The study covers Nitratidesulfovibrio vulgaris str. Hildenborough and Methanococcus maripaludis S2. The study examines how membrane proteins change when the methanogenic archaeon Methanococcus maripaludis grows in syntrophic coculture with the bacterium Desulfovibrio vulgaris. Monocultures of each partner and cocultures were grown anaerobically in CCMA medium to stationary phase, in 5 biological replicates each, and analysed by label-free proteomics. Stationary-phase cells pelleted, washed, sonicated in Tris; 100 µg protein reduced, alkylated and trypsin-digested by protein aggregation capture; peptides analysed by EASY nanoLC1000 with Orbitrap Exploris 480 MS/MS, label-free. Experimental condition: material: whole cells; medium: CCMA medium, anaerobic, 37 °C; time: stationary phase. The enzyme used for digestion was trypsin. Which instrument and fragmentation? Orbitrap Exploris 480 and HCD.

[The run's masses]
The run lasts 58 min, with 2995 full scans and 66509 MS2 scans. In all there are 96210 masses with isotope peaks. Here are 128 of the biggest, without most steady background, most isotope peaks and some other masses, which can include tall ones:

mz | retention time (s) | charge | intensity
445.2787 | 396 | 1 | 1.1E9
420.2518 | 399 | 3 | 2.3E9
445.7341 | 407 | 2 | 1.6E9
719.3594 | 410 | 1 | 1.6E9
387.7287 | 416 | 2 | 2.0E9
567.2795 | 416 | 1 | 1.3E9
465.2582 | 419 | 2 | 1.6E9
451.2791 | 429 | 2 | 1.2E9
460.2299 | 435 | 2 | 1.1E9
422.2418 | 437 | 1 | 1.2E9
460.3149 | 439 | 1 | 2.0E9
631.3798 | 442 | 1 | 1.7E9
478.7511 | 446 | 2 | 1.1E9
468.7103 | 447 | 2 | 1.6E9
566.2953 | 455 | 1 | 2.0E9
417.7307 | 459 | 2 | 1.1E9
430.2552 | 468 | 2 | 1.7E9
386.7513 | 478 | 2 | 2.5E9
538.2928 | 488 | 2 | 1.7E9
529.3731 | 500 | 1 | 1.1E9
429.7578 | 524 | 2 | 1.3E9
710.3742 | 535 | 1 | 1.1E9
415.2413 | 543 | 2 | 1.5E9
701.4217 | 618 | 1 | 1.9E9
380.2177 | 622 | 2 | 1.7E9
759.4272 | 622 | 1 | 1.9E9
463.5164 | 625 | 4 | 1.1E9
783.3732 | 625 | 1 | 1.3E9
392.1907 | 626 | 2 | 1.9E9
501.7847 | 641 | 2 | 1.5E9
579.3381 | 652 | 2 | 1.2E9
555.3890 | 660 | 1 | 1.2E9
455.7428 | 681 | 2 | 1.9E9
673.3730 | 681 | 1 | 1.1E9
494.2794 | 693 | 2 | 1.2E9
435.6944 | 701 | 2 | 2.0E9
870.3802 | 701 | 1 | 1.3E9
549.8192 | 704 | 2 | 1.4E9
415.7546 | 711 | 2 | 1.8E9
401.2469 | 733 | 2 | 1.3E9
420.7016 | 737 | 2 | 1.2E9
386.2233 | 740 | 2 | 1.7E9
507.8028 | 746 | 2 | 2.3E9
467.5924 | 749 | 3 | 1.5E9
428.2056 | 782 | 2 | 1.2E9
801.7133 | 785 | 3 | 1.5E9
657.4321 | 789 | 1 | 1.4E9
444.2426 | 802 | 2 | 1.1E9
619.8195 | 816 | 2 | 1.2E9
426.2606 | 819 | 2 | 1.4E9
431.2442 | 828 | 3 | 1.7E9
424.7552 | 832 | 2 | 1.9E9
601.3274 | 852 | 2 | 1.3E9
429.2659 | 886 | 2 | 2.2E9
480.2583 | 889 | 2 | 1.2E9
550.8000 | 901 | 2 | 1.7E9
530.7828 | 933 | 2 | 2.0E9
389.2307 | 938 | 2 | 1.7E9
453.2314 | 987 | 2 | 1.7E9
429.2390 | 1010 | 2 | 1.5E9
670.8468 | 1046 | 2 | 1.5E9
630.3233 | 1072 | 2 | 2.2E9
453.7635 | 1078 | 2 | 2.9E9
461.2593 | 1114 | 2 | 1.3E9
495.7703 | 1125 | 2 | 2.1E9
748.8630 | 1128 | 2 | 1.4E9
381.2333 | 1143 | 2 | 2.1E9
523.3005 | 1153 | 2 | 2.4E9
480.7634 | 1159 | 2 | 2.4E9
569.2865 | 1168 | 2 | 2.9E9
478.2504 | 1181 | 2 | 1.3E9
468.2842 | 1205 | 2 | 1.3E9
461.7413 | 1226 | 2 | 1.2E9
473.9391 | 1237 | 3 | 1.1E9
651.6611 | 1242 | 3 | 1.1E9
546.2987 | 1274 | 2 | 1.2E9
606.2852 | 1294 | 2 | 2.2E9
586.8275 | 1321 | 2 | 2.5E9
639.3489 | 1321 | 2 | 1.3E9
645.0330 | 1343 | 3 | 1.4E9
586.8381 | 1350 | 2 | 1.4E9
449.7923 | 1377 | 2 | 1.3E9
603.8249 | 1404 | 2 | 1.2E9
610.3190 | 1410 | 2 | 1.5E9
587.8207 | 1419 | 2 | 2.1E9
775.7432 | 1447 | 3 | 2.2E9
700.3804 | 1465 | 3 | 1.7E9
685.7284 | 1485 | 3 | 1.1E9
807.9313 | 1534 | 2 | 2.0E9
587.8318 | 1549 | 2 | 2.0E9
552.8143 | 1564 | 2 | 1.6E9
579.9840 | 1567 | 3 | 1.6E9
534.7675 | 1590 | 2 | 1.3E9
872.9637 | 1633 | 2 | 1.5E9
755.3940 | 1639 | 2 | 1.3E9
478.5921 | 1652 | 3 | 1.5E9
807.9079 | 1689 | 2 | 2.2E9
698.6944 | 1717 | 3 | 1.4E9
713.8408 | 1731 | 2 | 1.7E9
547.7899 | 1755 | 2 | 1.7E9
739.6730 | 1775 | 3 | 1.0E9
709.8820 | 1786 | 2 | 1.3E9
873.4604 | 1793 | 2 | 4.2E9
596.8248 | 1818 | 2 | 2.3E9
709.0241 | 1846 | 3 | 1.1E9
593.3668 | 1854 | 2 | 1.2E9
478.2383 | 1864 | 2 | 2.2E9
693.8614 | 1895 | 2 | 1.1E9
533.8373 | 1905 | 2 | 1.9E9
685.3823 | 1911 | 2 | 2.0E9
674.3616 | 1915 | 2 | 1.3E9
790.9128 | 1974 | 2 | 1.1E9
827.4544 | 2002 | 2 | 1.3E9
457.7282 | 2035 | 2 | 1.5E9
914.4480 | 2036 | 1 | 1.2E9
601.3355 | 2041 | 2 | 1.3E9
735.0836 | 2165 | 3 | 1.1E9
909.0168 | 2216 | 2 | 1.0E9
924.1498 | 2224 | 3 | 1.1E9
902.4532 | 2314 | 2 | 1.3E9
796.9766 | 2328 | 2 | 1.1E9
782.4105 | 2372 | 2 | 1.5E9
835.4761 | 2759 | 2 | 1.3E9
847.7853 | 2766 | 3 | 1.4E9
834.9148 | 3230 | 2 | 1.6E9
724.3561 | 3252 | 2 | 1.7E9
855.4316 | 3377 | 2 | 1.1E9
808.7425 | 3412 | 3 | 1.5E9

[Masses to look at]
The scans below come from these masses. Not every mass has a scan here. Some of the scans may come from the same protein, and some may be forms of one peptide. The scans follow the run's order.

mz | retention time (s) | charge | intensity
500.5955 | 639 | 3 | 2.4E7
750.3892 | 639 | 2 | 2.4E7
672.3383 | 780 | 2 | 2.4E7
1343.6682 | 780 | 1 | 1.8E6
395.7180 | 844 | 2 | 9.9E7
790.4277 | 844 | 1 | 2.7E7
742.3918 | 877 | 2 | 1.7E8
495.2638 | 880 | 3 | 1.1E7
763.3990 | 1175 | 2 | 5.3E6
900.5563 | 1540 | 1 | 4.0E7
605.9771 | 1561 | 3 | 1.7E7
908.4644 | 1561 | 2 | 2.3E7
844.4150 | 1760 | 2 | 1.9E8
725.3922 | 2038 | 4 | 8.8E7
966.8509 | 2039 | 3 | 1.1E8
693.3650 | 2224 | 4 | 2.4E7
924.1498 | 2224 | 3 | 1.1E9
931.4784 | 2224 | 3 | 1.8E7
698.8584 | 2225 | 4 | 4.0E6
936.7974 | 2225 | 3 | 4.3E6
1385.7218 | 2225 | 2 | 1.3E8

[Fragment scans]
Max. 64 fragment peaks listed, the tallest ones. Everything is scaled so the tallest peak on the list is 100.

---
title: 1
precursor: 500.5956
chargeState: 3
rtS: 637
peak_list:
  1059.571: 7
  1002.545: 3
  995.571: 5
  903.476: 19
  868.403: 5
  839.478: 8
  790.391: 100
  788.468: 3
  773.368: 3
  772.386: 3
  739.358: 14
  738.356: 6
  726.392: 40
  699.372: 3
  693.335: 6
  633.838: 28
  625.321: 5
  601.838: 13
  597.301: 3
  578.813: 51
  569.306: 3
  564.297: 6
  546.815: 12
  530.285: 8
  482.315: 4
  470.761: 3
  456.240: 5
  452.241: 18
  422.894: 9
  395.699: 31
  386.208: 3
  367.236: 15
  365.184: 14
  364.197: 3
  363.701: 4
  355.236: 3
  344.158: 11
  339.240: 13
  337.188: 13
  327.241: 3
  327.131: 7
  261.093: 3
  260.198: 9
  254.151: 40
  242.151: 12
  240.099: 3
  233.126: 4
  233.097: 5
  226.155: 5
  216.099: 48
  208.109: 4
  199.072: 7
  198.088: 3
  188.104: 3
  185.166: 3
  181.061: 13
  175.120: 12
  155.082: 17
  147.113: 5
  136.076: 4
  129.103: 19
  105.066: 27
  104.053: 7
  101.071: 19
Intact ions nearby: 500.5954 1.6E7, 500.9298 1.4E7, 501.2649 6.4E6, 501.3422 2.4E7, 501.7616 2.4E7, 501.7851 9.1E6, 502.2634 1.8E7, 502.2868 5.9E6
Assignment: SQQPGVLPENM[Oxidation]KR (prob. 99%)
Source protein: Thermosome subunit (groL, A0A2L1CBG1, Methanococcus maripaludis)
Explained peaks: 101.071 -> Q immonium; 104.053 -> M immonium; 155.082 -> int. PG; 175.120 -> y1; 188.104 -> a2; 198.088 -> b2-H2O; 199.072 -> b2-NH3; 216.099 -> b2; 254.151 -> int. PGV; 327.131 -> b3-NH3; 344.158 -> b3; 363.701 -> y6-CH4SO²⁺; 367.236 -> int. PGVL; 395.699 -> y6²⁺; 452.241 -> y7²⁺; 530.285 -> y9²⁺; 546.815 -> y10-CH4SO²⁺; 564.297 -> y4; 569.306 -> a6; 578.813 -> y10²⁺; 597.301 -> b6; 633.838 -> y11-H2O²⁺; 693.335 -> y5; 726.392 -> y6-CH4SO; 772.386 -> y6-H2O; 773.368 -> y6-NH3; 790.391 -> y6; 839.478 -> y7-CH4SO; 903.476 -> y7; 995.571 -> y9-CH4SO; 1002.545 -> y8; 1059.571 -> y9

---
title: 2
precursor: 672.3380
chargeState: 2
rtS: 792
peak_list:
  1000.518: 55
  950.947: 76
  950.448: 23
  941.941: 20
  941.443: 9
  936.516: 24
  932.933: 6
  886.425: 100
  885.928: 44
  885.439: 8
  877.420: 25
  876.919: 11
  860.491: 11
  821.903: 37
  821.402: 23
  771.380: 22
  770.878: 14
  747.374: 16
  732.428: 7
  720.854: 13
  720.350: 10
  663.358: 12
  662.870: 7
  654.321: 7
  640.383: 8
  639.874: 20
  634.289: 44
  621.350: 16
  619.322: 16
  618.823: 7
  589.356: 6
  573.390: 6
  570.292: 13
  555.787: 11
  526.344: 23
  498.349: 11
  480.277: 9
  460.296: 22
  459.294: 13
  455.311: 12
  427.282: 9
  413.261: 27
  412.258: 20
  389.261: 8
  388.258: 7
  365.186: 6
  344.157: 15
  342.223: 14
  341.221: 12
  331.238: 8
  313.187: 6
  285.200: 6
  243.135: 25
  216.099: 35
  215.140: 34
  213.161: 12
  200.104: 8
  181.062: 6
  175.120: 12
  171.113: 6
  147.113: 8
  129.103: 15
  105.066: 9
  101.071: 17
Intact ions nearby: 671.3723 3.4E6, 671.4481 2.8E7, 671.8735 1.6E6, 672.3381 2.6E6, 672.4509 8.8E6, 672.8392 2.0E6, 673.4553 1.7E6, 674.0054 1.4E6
Compared with scan 1, this peptide measures about 156.10 Da lighter. The peaks in common include that scan's b2 and b3. Moved by the same mass: scan 1's y6 to 634.289 (y5 here), y7 to 747.374 (y6 here).
Assignment: SQQPGVLPENM[Oxidation]K (prob. 90%)
Source protein: Thermosome subunit (groL, A0A2L1CBG1, Methanococcus maripaludis)
Explained peaks: 101.071 -> Q immonium; 129.103 -> y1-H2O; 147.113 -> y1; 216.099 -> b2; 344.157 -> b3; 365.186 -> y6-H2O²⁺; 555.787 -> y10-H2O²⁺; 570.292 -> y5-CH4SO; 634.289 -> y5; 747.374 -> y6; 936.516 -> y9-CH4SO; 1000.518 -> y9

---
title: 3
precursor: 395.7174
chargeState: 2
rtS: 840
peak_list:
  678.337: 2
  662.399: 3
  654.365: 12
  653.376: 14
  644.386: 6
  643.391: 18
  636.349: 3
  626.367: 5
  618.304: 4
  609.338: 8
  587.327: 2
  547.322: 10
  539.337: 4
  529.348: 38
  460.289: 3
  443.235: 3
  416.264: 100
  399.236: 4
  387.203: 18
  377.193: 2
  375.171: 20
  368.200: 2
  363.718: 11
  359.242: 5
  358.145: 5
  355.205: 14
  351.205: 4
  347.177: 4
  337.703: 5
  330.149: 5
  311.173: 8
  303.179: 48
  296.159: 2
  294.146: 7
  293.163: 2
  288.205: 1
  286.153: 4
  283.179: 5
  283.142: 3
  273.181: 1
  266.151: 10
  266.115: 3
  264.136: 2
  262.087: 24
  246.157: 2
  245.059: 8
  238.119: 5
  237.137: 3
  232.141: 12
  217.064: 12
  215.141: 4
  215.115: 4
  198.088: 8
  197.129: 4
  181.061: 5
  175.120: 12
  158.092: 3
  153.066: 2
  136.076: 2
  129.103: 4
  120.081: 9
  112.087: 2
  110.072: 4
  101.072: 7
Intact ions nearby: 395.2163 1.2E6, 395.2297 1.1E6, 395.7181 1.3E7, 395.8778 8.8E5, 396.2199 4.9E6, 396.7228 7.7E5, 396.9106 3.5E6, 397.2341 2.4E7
Assignment: M[Oxidation]NILAGR (prob. 99%)
Source protein: Thermosome subunit (groL, A0A2L1CBG1, Methanococcus maripaludis)
Explained peaks: 112.087 -> R-NH3 immonium; 158.092 -> y1-NH3; 175.120 -> y1; 198.088 -> b2-CH4SO; 215.115 -> y2-NH3; 232.141 -> y2; 245.059 -> b2-NH3; 262.087 -> b2; 286.153 -> y3-NH3; 303.179 -> y3; 311.173 -> b3-CH4SO; 347.177 -> a3; 358.145 -> b3-NH3; 363.718 -> p-CH4SO²⁺; 375.171 -> b3; 387.203 -> p-NH3²⁺; 399.236 -> y4-NH3; 416.264 -> y4; 529.348 -> y5; 626.367 -> y6-NH3; 643.391 -> y6

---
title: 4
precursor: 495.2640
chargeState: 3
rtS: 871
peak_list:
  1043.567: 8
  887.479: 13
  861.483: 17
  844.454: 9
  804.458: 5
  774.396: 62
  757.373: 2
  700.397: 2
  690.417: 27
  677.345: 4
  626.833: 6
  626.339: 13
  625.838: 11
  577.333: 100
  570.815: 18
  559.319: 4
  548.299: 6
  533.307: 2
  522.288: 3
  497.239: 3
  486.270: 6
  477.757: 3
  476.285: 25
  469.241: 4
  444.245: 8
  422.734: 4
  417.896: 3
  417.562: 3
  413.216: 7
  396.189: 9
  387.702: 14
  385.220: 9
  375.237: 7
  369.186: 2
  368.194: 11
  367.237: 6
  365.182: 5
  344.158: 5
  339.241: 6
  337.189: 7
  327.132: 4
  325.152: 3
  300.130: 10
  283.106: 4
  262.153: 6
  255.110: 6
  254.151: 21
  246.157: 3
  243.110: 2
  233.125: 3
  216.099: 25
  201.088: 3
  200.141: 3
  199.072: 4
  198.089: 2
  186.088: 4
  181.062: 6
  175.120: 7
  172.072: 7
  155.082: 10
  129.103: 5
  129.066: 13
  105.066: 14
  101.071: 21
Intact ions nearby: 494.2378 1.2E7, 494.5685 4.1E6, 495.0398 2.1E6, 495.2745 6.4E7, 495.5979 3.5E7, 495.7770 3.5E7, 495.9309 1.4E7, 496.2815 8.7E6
Compared with scan 1, this peptide measures about 15.99 Da lighter. The peaks in common include that scan's b2, b3 and y1. Moved by the same mass, divided by the ion's charge: scan 1's y4 to 548.299, y5 to 677.345, y6 to 774.396, y6²⁺ to 387.702, y7 to 887.479.
Assignment: SQQPGVLPENMKR (prob. 99%)
Source protein: Thermosome subunit (groL, A0A2L1CBG1, Methanococcus maripaludis)
Explained peaks: 101.071 -> Q immonium; 175.120 -> y1; 198.089 -> b2-H2O; 199.072 -> b2-NH3; 216.099 -> b2; 254.151 -> int. PGV; 327.132 -> b3-NH3; 344.158 -> b3; 367.237 -> int. PGVL; 387.702 -> y6²⁺; 444.245 -> y7²⁺; 522.288 -> y9²⁺; 548.299 -> y4; 570.815 -> y10²⁺; 625.838 -> y11-H2O²⁺; 626.339 -> y11-H2O²⁺+i; 677.345 -> y5; 757.373 -> y6-NH3; 774.396 -> y6; 887.479 -> y7; 1043.567 -> y9
Probable second peptide in the scan: GAGNITTLSR (2+), giving 129.066 -> b2; 186.088 -> b3; 262.153 -> y2; 300.130 -> b4; 375.237 -> y3; 413.216 -> b5; 476.285 -> y4; 577.333 -> y5; 690.417 -> y6; 804.458 -> y7; 861.483 -> y8

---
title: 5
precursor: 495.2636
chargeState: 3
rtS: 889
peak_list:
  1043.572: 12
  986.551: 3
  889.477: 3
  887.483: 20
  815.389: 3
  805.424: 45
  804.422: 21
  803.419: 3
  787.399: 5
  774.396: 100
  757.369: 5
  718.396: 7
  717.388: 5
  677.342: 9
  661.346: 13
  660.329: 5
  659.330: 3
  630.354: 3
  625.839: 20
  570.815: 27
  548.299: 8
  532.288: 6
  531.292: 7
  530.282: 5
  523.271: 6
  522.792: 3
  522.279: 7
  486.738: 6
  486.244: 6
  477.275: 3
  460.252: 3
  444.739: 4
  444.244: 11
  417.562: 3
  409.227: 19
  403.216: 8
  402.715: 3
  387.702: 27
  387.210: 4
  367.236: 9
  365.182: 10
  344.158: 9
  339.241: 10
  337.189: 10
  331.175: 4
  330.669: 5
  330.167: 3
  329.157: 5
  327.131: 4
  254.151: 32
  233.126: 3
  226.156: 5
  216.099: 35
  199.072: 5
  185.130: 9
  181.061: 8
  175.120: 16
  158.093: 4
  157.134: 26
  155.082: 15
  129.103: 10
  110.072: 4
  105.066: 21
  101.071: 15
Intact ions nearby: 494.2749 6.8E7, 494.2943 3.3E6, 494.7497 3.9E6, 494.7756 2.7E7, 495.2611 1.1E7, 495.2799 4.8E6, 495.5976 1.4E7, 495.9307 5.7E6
The same precursor as scan 4 and at about the same time. The peaks in common include scan 4's y4, y5, y6, y6²⁺, y7, y7²⁺, y9 and y10²⁺.
Assignment: SQQPGVLPENMKR (prob. 99%)
Source protein: Thermosome subunit (groL, A0A2L1CBG1, Methanococcus maripaludis)
Explained peaks: 101.071 -> Q immonium; 155.082 -> int. PG; 158.093 -> y1-NH3; 175.120 -> y1; 199.072 -> b2-NH3; 216.099 -> b2; 254.151 -> int. PGV; 327.131 -> b3-NH3; 330.167 -> y5-H2O²⁺; 344.158 -> b3; 367.236 -> int. PGVL; 387.702 -> y6²⁺; 444.244 -> y7²⁺; 548.299 -> y4; 570.815 -> y10²⁺; 625.839 -> y11-H2O²⁺; 659.330 -> y5-H2O; 677.342 -> y5; 757.369 -> y6-NH3; 774.396 -> y6; 887.483 -> y7; 986.551 -> y8; 1043.572 -> y9

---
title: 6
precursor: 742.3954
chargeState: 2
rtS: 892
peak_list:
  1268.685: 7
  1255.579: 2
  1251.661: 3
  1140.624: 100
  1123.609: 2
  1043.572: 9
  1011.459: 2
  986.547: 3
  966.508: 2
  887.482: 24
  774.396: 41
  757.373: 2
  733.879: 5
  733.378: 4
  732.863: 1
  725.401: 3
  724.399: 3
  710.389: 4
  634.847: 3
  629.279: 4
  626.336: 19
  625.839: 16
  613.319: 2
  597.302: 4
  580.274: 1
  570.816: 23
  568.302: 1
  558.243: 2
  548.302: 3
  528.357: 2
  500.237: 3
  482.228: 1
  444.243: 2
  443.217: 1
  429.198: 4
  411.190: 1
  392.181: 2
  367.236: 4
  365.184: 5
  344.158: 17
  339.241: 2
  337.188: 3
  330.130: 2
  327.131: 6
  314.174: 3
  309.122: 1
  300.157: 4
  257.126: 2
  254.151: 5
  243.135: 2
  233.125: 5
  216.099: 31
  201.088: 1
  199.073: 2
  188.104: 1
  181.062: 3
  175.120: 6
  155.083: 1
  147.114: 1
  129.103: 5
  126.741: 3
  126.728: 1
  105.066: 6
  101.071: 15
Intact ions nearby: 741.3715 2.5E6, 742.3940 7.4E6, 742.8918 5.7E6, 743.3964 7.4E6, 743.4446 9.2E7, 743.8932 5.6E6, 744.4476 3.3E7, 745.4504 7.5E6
The same neutral mass as scan 4, in a different charge state and at about the same time. Shared peaks include scan 4's b3, y1, y4, y6, y7, y7²⁺, y9 and y10²⁺.
Assignment: SQQPGVLPENMKR (prob. 99%)
Source protein: Thermosome subunit (groL, A0A2L1CBG1, Methanococcus maripaludis)
Explained peaks: 101.071 -> Q immonium; 155.083 -> int. PG; 175.120 -> y1; 188.104 -> a2; 199.073 -> b2-NH3; 216.099 -> b2; 254.151 -> int. PGV; 257.126 -> int. QQ; 327.131 -> b3-NH3; 344.158 -> b3; 367.236 -> int. PGVL; 444.243 -> y7²⁺; 548.302 -> y4; 570.816 -> y10²⁺; 580.274 -> b6-NH3; 597.302 -> b6; 625.839 -> y11-H2O²⁺; 626.336 -> y11-NH3²⁺; 634.847 -> y11²⁺; 710.389 -> b7; 733.879 -> p-NH3²⁺; 757.373 -> y6-NH3; 774.396 -> y6; 887.482 -> y7; 986.547 -> y8; 1043.572 -> y9; 1123.609 -> y10-NH3; 1140.624 -> y10; 1251.661 -> y11-NH3; 1268.685 -> y11

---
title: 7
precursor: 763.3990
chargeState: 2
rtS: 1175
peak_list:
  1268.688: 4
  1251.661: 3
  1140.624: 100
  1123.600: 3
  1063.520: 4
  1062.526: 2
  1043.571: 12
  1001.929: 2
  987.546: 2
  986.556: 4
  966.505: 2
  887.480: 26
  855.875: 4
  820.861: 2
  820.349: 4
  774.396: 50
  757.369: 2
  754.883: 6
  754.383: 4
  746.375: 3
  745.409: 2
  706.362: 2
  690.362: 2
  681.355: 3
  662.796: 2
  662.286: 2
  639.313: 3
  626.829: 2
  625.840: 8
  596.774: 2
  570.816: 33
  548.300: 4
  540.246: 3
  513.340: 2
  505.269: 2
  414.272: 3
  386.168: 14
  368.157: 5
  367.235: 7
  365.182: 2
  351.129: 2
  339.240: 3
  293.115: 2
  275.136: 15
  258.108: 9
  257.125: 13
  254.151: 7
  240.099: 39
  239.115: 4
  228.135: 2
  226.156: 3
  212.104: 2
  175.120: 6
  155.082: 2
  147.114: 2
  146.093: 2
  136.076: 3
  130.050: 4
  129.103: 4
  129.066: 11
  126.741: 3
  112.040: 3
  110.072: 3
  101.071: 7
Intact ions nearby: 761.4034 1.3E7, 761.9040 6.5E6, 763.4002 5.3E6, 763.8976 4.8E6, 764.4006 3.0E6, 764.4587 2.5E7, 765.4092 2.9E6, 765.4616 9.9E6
Compared with scan 6, this peptide measures about 42.01 Da heavier. Recurring here: that scan's y4, y6, y7, y8, y9, y10, y10²⁺ and y11. Shifted by that mass: scan 6's b2 to 258.108, b3 to 386.168, b6 to 639.313.
Assignment: [Acetyl]-SQQPGVLPENMKR (prob. 99%)
Source protein: Thermosome subunit (groL, A0A2L1CBG1, Methanococcus maripaludis)
Explained peaks: 101.071 -> Q immonium; 130.050 -> b1; 155.082 -> int. PG; 175.120 -> y1; 240.099 -> b2-H2O; 254.151 -> int. PGV; 257.125 -> int. QQ; 258.108 -> b2; 367.235 -> int. PGVL; 368.157 -> b3-H2O; 386.168 -> b3; 540.246 -> b5; 548.300 -> y4; 570.816 -> y10²⁺; 625.840 -> y11-H2O²⁺; 639.313 -> b6; 690.362 -> y12-NH3²⁺; 754.883 -> p-NH3²⁺; 757.369 -> y6-NH3; 774.396 -> y6; 887.480 -> y7; 986.556 -> y8; 1043.571 -> y9; 1123.600 -> y10-NH3; 1140.624 -> y10; 1251.661 -> y11-NH3; 1268.688 -> y11

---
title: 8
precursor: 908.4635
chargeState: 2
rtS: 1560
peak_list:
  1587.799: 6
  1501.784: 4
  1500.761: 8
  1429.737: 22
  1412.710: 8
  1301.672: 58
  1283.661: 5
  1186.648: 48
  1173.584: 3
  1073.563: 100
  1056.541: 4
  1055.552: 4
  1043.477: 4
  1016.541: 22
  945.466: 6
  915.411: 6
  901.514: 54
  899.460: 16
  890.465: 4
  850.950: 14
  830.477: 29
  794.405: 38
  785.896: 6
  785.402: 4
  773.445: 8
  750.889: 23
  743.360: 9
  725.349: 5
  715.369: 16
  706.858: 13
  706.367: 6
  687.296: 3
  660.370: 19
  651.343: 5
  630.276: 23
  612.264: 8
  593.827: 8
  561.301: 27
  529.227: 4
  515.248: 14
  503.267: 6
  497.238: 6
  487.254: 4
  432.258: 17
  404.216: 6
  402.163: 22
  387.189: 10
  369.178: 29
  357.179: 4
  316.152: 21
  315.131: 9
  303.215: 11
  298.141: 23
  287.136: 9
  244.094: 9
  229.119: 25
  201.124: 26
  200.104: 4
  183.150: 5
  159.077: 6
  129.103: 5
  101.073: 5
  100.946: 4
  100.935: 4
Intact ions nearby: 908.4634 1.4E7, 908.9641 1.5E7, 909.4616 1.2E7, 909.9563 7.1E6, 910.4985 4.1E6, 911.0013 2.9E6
Assignment: DLSAQDLGDAGLVEERK (prob. 99%)
Source protein: a variant or close relative of Thermosome subunit (groL, A0A2L1CBG1, Methanococcus maripaludis)
Explained peaks: 101.073 -> Q immonium; 129.103 -> y1-H2O; 159.077 -> int. SA; 200.104 -> int. AQ; 201.124 -> a2; 229.119 -> b2; 244.094 -> int. QD; 287.136 -> int. SAQ; 298.141 -> b3-H2O; 303.215 -> y2; 315.131 -> int. AQD; 316.152 -> b3; 357.179 -> int. QDL; 369.178 -> b4-H2O; 387.189 -> b4; 402.163 -> int. SAQD; 432.258 -> y3; 487.254 -> a5; 497.238 -> b5-H2O; 515.248 -> b5; 561.301 -> y4; 593.827 -> y11²⁺; 612.264 -> b6-H2O; 630.276 -> b6; 651.343 -> y12²⁺; 660.370 -> y5; 706.367 -> y13-H2O²⁺; 706.858 -> y13-NH3²⁺; 715.369 -> y13²⁺; 725.349 -> b7-H2O; 743.360 -> b7; 750.889 -> y14²⁺; 785.402 -> y15-H2O²⁺; 785.896 -> y15-NH3²⁺; 794.405 -> y15²⁺; 830.477 -> y7; 850.950 -> y16²⁺; 899.460 -> p-H2O²⁺; 901.514 -> y8; 915.411 -> b9; 1016.541 -> y9; 1043.477 -> b11; 1055.552 -> y10-H2O; 1056.541 -> y10-NH3; 1073.563 -> y10; 1186.648 -> y11; 1283.661 -> y12-H2O; 1301.672 -> y12; 1412.710 -> y13-NH3; 1429.737 -> y13; 1500.761 -> y14; 1587.799 -> y15

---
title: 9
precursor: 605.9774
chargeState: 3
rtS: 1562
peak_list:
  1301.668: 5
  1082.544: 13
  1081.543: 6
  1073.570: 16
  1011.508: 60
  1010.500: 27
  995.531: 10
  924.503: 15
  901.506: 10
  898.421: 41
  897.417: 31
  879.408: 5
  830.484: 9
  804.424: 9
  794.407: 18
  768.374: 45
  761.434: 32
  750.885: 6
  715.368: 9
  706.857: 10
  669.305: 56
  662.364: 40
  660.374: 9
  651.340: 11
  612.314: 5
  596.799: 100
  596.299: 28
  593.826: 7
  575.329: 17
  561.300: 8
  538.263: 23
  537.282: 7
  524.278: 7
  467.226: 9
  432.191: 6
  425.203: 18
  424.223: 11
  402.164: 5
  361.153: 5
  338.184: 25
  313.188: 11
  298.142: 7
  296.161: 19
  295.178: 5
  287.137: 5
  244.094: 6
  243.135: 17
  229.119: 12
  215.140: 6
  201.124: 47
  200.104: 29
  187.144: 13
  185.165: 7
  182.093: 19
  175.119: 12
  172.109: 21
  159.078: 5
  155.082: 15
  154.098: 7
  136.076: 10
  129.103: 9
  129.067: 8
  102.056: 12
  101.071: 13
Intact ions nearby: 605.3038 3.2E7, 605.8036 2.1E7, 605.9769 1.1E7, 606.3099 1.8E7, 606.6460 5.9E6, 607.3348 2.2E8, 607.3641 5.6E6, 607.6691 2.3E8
The same neutral mass as scan 8, at another charge and at about the same time. Recurring here: that scan's y8, y10, y11²⁺, y12, y12²⁺, y13²⁺, y14²⁺ and y15²⁺.
Assignment: DLSAQDLGDAGLVEERK (prob. 99%)
Source protein: a variant or close relative of Thermosome subunit (groL, A0A2L1CBG1, Methanococcus maripaludis)
Explained peaks: 101.071 -> Q immonium; 102.056 -> E immonium; 129.103 -> y1-H2O; 201.124 -> a2; 229.119 -> b2; 298.142 -> b3-H2O; 537.282 -> y10²⁺; 561.300 -> y4; 593.826 -> y11²⁺; 651.340 -> y12²⁺; 660.374 -> y5; 706.857 -> y13-NH3²⁺; 715.368 -> y13²⁺; 750.885 -> y14²⁺; 794.407 -> y15²⁺; 830.484 -> y7; 901.506 -> y8; 1073.570 -> y10; 1301.668 -> y12
Probable second peptide in the scan: QALEVMAEYR (2+), giving 175.119 -> y1; 200.104 -> b2; 313.188 -> b3; 338.184 -> y2; 467.226 -> y3; 538.263 -> y4; 669.305 -> y5; 768.374 -> y6; 897.417 -> y7; 1010.500 -> y8; 1081.543 -> y9

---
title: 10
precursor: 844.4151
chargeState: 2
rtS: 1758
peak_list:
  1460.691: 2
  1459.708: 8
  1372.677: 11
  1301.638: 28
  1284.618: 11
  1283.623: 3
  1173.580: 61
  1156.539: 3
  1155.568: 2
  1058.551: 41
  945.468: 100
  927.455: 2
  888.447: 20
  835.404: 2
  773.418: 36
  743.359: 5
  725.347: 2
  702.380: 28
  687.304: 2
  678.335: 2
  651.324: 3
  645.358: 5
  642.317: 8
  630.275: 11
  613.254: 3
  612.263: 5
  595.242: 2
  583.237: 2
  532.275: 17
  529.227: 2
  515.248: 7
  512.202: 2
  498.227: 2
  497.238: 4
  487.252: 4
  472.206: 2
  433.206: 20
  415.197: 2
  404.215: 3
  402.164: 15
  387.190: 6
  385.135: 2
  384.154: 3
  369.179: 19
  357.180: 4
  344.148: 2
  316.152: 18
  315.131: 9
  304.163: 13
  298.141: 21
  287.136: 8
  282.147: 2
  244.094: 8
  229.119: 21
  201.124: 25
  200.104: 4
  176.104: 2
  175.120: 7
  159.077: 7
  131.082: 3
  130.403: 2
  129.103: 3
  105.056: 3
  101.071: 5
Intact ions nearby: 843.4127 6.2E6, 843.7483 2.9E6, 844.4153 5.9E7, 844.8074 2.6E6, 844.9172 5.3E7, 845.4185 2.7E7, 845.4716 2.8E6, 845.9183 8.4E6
Compared with scan 9, the neutral mass is about 128.09 Da lighter. Shared peaks include scan 9's b2. Shifted by that mass: that scan's y4 to 433.206 (y3 here), y5 to 532.275 (y4 here), y7 to 702.380 (y6 here), y8 to 773.418 (y7 here), y10 to 945.468 (y9 here).
Assignment: DLSAQDLGDAGLVEER (prob. 99%)
Source protein: a variant or close relative of Thermosome subunit (groL, A0A2L1CBG1, Methanococcus maripaludis)
Explained peaks: 101.071 -> Q immonium; 131.082 -> int. SA-CO; 159.077 -> int. SA; 175.120 -> y1; 200.104 -> int. AQ; 201.124 -> a2; 229.119 -> b2; 244.094 -> int. QD; 287.136 -> y2-NH3; 298.141 -> b3-H2O; 304.163 -> y2; 315.131 -> int. AQD; 316.152 -> b3; 357.180 -> int. QDL; 369.179 -> b4-H2O; 387.190 -> b4; 402.164 -> int. SAQD; 415.197 -> y3-H2O; 433.206 -> y3; 487.252 -> a5; 497.238 -> b5-H2O; 498.227 -> b5-NH3; 515.248 -> b5; 532.275 -> y4; 612.263 -> b6-H2O; 613.254 -> b6-NH3; 630.275 -> b6; 642.317 -> y12-H2O²⁺; 645.358 -> y5; 651.324 -> y12²⁺; 678.335 -> y13-NH3²⁺; 702.380 -> y6; 725.347 -> b7-H2O; 743.359 -> b7; 773.418 -> y7; 835.404 -> p-H2O²⁺; 888.447 -> y8; 927.455 -> y9-H2O; 945.468 -> y9; 1058.551 -> y10; 1155.568 -> y11-H2O; 1173.580 -> y11; 1283.623 -> y12-H2O; 1284.618 -> y12-NH3; 1301.638 -> y12; 1372.677 -> y13; 1459.708 -> y14

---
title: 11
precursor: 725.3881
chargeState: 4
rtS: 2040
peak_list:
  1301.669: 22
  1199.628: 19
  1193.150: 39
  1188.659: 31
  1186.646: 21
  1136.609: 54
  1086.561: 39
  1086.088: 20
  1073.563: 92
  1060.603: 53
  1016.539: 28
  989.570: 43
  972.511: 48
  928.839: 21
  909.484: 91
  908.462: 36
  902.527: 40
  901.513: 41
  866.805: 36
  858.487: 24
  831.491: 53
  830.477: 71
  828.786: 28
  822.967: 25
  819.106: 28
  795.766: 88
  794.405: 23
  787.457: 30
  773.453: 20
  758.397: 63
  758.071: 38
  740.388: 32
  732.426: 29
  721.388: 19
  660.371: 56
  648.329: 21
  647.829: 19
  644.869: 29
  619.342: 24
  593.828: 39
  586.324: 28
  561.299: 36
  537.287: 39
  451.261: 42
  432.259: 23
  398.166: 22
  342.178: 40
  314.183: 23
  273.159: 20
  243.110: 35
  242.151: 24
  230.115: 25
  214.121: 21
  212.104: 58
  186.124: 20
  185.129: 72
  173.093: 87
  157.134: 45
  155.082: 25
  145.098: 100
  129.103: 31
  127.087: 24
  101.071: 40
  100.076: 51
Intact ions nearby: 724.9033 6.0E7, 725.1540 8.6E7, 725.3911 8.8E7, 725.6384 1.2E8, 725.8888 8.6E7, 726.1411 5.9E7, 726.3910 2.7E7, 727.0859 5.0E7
Against scan 8, this peptide measures about 1082.61 Da heavier. Recurring here: scan 8's y7, y8, y9, y10, y11, y11²⁺, y12 and y15²⁺.
Assignment: ATGANVITNIKDLSAQDLGDAGLVEERK (prob. 99%)
Source protein: a variant or close relative of Thermosome subunit (groL, A0A2L1CBG1, Methanococcus maripaludis)
Explained peaks: 101.071 -> Q immonium; 129.103 -> y1-H2O; 145.098 -> a2; 155.082 -> b2-H2O; 173.093 -> b2; 186.124 -> int. NV-CO; 212.104 -> b3-H2O; 214.121 -> int. NV; 230.115 -> b3; 242.151 -> int. AGL; 243.110 -> int. GAN; 342.178 -> int. GANV; 398.166 -> b5-NH3; 432.259 -> y3; 451.261 -> y8²⁺; 537.287 -> y10²⁺; 561.299 -> y4; 593.828 -> y11²⁺; 660.371 -> y5; 758.071 -> y21³⁺; 773.453 -> y6; 794.405 -> y15²⁺; 795.766 -> y22³⁺; 828.786 -> y23³⁺; 830.477 -> y7; 866.805 -> y24³⁺; 901.513 -> y8; 908.462 -> y17²⁺; 909.484 -> y26³⁺; 972.511 -> y18²⁺; 1016.539 -> y9; 1073.563 -> y10; 1136.609 -> y21²⁺; 1186.646 -> y11; 1193.150 -> y22²⁺; 1301.669 -> y12
Probable second peptide in the scan: IALQQQDKEQAATALVQASAVLDKAASK (4+), giving 185.129 -> b2; 619.342 -> y6; 732.426 -> y7; 989.570 -> y10; 1060.603 -> y11; 1188.659 -> y12

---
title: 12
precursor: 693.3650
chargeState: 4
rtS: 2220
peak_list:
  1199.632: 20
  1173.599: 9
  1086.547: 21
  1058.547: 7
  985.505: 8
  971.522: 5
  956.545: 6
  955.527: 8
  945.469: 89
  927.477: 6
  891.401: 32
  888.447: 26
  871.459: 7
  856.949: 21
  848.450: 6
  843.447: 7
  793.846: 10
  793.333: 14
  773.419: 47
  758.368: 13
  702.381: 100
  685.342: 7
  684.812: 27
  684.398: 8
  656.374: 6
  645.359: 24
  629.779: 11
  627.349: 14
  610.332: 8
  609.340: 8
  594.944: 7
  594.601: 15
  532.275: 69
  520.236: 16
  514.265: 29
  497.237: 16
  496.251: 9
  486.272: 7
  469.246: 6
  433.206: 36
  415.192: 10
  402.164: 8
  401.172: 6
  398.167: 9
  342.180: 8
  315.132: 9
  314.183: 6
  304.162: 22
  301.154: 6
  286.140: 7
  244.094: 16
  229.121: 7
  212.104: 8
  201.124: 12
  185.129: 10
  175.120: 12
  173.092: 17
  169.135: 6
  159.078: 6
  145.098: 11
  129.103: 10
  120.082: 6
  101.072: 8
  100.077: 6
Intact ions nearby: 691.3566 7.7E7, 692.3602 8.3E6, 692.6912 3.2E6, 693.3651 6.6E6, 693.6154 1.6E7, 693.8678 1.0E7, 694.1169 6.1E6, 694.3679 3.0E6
Relative to scan 11, this peptide measures about 128.09 Da lighter. Shared peaks include scan 11's b2. Shifted by that mass: that scan's y3 to 304.162 (y2 here), y4 to 433.206 (y3 here), y5 to 532.275 (y4 here), y6 to 645.359 (y5 here), y7 to 702.381 (y6 here).
Assignment: ATGANVITNIKDLSAQDLGDAGLVEER (prob. 99%)
Source protein: a variant or close relative of Thermosome subunit (groL, A0A2L1CBG1, Methanococcus maripaludis)
Explained peaks: 101.072 -> Q immonium; 145.098 -> a2; 159.078 -> int. TG; 173.092 -> b2; 175.120 -> y1; 201.124 -> int. LS; 212.104 -> b3-H2O; 229.121 -> int. DL; 244.094 -> int. QD; 286.140 -> int. DLG; 301.154 -> b4; 304.162 -> y2; 315.132 -> int. AQD; 342.180 -> int. GANV; 398.167 -> b5-NH3; 401.172 -> int. DLGD; 402.164 -> int. SAQD; 415.192 -> b5; 433.206 -> y3; 486.272 -> a6; 496.251 -> b6-H2O; 497.237 -> b6-NH3; 514.265 -> b6; 532.275 -> y4; 609.340 -> b7-H2O; 627.349 -> b7; 645.359 -> y5; 656.374 -> b13²⁺; 702.381 -> y6; 773.419 -> y7; 856.949 -> b17²⁺; 888.447 -> y8; 945.469 -> y9; 955.527 -> b10; 1058.547 -> y10

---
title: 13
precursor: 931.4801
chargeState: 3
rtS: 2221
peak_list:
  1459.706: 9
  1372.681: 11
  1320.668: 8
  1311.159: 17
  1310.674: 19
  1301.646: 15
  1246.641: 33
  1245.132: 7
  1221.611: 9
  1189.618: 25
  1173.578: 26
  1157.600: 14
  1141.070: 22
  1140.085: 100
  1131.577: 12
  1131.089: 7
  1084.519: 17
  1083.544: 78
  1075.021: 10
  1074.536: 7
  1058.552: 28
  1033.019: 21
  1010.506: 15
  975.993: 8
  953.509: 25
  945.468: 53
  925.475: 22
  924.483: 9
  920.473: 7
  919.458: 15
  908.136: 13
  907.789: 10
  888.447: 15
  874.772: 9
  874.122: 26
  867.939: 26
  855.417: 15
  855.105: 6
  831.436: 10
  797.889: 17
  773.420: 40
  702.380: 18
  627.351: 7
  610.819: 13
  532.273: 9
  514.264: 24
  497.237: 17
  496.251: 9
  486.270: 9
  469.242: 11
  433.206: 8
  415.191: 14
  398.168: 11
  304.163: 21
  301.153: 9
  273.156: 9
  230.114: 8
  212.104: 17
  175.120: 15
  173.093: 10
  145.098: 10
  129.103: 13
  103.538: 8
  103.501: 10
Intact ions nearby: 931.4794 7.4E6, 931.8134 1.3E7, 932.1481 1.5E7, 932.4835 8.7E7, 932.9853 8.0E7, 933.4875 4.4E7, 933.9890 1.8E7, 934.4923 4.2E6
Compared with scan 12, the neutral mass is about 21.99 Da heavier. Recurring here: that scan's y2, y3, y4, y6, y7, y8, y9 and y10. Moved by the same mass, divided by the ion's charge: scan 12's b17²⁺ to 867.939.
Assignment: ATGANVITNIKDLSAQDLGDAGLVEER plus a sodium ion in place of a proton (+21.982 Da), site not determined (prob. 90%)
Source protein: a variant or close relative of Thermosome subunit (groL, A0A2L1CBG1, Methanococcus maripaludis)
Explained peaks: 145.098 -> a2; 173.093 -> b2; 175.120 -> y1; 212.104 -> b3-H2O; 230.114 -> b3; 273.156 -> a4; 301.153 -> b4; 304.163 -> y2; 398.168 -> b5-NH3; 415.191 -> b5; 433.206 -> y3; 486.270 -> a6; 496.251 -> b6-H2O; 497.237 -> b6-NH3; 514.264 -> b6; 532.273 -> y4; 610.819 -> b12²⁺; 627.351 -> b7; 702.380 -> y6; 773.420 -> y7; 855.105 -> y24³⁺; 867.939 -> b17²⁺; 874.122 -> y25³⁺; 888.447 -> y8; 919.458 -> y17²⁺; 924.483 -> b18²⁺; 925.475 -> p-H2O³⁺; 945.468 -> y9; 975.993 -> y18²⁺; 1010.506 -> b20²⁺; 1033.019 -> y19²⁺; 1058.552 -> y10; 1074.536 -> b22²⁺; 1075.021 -> y20-NH3²⁺; 1083.544 -> y20²⁺; 1131.089 -> b23²⁺; 1131.577 -> y21-NH3²⁺; 1140.085 -> y21²⁺; 1173.578 -> y11; 1189.618 -> y22²⁺; 1245.132 -> b25²⁺; 1246.641 -> y23²⁺; 1301.646 -> y12; 1310.674 -> y25²⁺; 1372.681 -> y13; 1459.706 -> y14

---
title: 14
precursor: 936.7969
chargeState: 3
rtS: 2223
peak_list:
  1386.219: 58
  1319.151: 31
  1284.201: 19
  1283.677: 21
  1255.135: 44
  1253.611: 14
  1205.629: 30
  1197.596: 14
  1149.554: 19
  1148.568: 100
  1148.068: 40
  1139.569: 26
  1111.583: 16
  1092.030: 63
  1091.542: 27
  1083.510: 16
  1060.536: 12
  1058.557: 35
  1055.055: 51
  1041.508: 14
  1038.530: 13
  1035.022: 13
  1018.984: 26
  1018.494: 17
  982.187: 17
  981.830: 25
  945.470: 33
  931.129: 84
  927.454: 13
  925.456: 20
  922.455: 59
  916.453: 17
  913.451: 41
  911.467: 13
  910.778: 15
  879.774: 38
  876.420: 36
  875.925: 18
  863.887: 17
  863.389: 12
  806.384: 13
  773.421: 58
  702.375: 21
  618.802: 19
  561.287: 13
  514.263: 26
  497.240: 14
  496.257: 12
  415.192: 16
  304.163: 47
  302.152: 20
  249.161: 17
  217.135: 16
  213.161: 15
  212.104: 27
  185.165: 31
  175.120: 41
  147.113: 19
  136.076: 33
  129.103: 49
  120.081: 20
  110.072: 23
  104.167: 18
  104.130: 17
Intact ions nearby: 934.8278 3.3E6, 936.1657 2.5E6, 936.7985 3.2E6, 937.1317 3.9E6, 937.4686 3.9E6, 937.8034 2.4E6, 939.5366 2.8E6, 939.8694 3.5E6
Assignment: ATGANVITNIKDLSAQDLGDAGLVEER + a potassium ion in place of a proton (+37.956 Da) (site open) (prob. 40%)
Source protein: a variant or close relative of Thermosome subunit (groL, A0A2L1CBG1, Methanococcus maripaludis), if the peptide is right
Explained peaks: 175.120 -> y1; 212.104 -> b3-H2O; 304.163 -> y2; 415.192 -> b5; 496.257 -> b6-H2O; 497.240 -> b6-NH3; 514.263 -> b6; 618.802 -> b12²⁺; 702.375 -> y6; 773.421 -> y7; 863.389 -> y16²⁺; 863.887 -> y16²⁺+i; 875.925 -> b17²⁺; 876.420 -> b17²⁺+i; 927.454 -> y17²⁺; 931.129 -> p-NH3³⁺; 945.470 -> y9; 1018.494 -> b20²⁺; 1041.508 -> y10-NH3; 1058.557 -> y10; 1091.542 -> y20²⁺; 1139.569 -> y21-NH3²⁺; 1148.068 -> y21²⁺; 1148.568 -> y21²⁺+i; 1197.596 -> y22²⁺

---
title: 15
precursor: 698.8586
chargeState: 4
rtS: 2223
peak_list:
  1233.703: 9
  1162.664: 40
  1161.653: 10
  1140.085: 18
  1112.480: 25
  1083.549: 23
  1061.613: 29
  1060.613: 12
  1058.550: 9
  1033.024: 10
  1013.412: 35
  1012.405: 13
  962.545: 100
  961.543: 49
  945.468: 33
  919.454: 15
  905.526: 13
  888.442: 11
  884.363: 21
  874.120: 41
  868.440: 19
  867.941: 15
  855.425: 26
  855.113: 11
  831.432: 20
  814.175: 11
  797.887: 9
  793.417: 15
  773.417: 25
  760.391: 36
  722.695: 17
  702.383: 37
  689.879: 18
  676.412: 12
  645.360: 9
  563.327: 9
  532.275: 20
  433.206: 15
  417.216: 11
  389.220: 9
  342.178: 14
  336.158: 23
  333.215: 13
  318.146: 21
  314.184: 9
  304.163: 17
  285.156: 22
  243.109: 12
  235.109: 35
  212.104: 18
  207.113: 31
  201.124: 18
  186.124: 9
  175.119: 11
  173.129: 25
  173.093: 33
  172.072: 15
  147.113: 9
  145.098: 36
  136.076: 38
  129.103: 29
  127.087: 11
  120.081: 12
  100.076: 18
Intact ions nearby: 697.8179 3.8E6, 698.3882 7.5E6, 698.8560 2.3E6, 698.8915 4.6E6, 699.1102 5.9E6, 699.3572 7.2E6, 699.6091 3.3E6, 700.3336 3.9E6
The same neutral mass as scan 13, at another charge and at about the same time. The peaks in common include scan 13's y9, y10, y17²⁺, y19²⁺, y20²⁺, y21²⁺, y24³⁺ and y25³⁺.
Assignment: ATGANVITNIKDLSAQDLGDAGLVEER with a sodium ion in place of a proton (+21.982 Da) (unlocalised) (prob. 90%)
Source protein: a variant or close relative of Thermosome subunit (groL, A0A2L1CBG1, Methanococcus maripaludis)
Explained peaks: 145.098 -> a2; 173.093 -> b2; 175.119 -> y1; 212.104 -> b3-H2O; 243.109 -> int. GAN; 285.156 -> int. ANV; 304.163 -> y2; 314.184 -> y5-H2O²⁺; 342.178 -> int. GANV; 433.206 -> y3; 532.275 -> y4; 645.360 -> y5; 702.383 -> y6; 722.695 -> y20³⁺; 760.391 -> y21³⁺; 773.417 -> y7; 793.417 -> y22³⁺; 831.432 -> y23³⁺; 855.113 -> y24³⁺; 867.941 -> b17²⁺; 868.440 -> b17²⁺+i; 874.120 -> y25³⁺; 888.442 -> y8; 919.454 -> y17²⁺; 945.468 -> y9; 1033.024 -> y19²⁺; 1058.550 -> y10; 1083.549 -> y20²⁺; 1140.085 -> y21²⁺

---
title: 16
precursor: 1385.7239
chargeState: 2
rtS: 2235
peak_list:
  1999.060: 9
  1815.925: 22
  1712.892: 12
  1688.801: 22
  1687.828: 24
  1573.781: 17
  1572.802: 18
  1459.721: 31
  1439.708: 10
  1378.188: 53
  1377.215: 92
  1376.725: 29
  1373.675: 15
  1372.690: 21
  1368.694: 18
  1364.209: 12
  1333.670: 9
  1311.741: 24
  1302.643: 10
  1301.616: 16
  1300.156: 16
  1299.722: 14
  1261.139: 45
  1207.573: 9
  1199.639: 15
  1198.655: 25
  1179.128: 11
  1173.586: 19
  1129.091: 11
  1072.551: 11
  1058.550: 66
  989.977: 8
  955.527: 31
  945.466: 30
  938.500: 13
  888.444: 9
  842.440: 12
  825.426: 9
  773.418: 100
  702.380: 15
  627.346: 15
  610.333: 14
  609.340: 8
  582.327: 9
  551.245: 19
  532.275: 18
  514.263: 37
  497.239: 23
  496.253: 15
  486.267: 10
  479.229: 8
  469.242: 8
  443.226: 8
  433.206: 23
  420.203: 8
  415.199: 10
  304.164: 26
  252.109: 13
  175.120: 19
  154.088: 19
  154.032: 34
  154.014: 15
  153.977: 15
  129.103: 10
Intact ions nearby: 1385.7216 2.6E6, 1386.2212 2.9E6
The same neutral mass as scan 12, in a different charge state and at about the same time. The peaks in common include that scan's y2, y3, y4, y6, y7, y8, y9 and y10.
Assignment: ATGANVITNIKDLSAQDLGDAGLVEER (prob. 99%)
Source protein: a variant or close relative of Thermosome subunit (groL, A0A2L1CBG1, Methanococcus maripaludis)
Explained peaks: 175.120 -> y1; 304.164 -> y2; 415.199 -> b5; 433.206 -> y3; 486.267 -> a6; 496.253 -> b6-H2O; 497.239 -> b6-NH3; 514.263 -> b6; 532.275 -> y4; 609.340 -> b7-H2O; 610.333 -> b7-NH3; 627.346 -> b7; 702.380 -> y6; 773.418 -> y7; 825.426 -> b9-NH3; 842.440 -> b9; 888.444 -> y8; 938.500 -> b10-NH3; 945.466 -> y9; 955.527 -> b10; 1058.550 -> y10; 1072.551 -> y20²⁺; 1129.091 -> y21²⁺; 1173.586 -> y11; 1198.655 -> b12; 1301.616 -> y12; 1311.741 -> b13; 1372.690 -> y13; 1376.725 -> p-H2O²⁺; 1377.215 -> p-NH3²⁺; 1459.721 -> y14; 1572.802 -> y15; 1687.828 -> y16; 1712.892 -> b17; 1815.925 -> y17

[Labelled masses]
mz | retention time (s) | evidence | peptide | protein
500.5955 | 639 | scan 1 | SQQPGVLPENM[Oxidation]KR | groL
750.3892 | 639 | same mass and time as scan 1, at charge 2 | SQQPGVLPENM[Oxidation]KR | groL
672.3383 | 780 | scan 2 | SQQPGVLPENM[Oxidation]K | groL
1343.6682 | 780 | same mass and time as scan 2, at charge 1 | SQQPGVLPENM[Oxidation]K | groL
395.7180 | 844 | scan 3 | M[Oxidation]NILAGR | groL
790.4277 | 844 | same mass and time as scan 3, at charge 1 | M[Oxidation]NILAGR | groL
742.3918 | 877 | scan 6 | SQQPGVLPENMKR | groL
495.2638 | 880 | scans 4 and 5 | SQQPGVLPENMKR | groL
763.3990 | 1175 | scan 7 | [Acetyl]-SQQPGVLPENMKR | groL
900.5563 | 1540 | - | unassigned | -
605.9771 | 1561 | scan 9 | DLSAQDLGDAGLVEERK | a variant or close relative of groL
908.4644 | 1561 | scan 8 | DLSAQDLGDAGLVEERK | a variant or close relative of groL
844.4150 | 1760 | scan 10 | DLSAQDLGDAGLVEER | a variant or close relative of groL
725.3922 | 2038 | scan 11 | ATGANVITNIKDLSAQDLGDAGLVEERK | a variant or close relative of groL
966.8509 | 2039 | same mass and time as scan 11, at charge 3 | ATGANVITNIKDLSAQDLGDAGLVEERK | a variant or close relative of groL
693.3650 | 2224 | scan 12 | ATGANVITNIKDLSAQDLGDAGLVEER | a variant or close relative of groL
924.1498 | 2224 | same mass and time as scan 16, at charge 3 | ATGANVITNIKDLSAQDLGDAGLVEER | a variant or close relative of groL
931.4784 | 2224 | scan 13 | ATGANVITNIKDLSAQDLGDAGLVEER + a sodium ion in place of a proton (+21.982 Da) (site open) | a variant or close relative of groL
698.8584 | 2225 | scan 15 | ATGANVITNIKDLSAQDLGDAGLVEER, carrying a sodium ion in place of a proton (+21.982 Da) at an undetermined site | a variant or close relative of groL
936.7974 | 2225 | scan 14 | ATGANVITNIKDLSAQDLGDAGLVEER + a potassium ion in place of a proton (+37.956 Da) (site open) (only a guess) | a variant or close relative of groL, if the peptide is right
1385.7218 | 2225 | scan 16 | ATGANVITNIKDLSAQDLGDAGLVEER | a variant or close relative of groL

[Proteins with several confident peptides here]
- Scans 1, 2, 3, 4, 5, 6, 7, 8, 9, 10, 11, 12, 13, 15 and 16: 7 peptides of Thermosome subunit (groL, A0A2L1CBG1, Methanococcus maripaludis) or of its close relatives. Scan 14 may belong here too.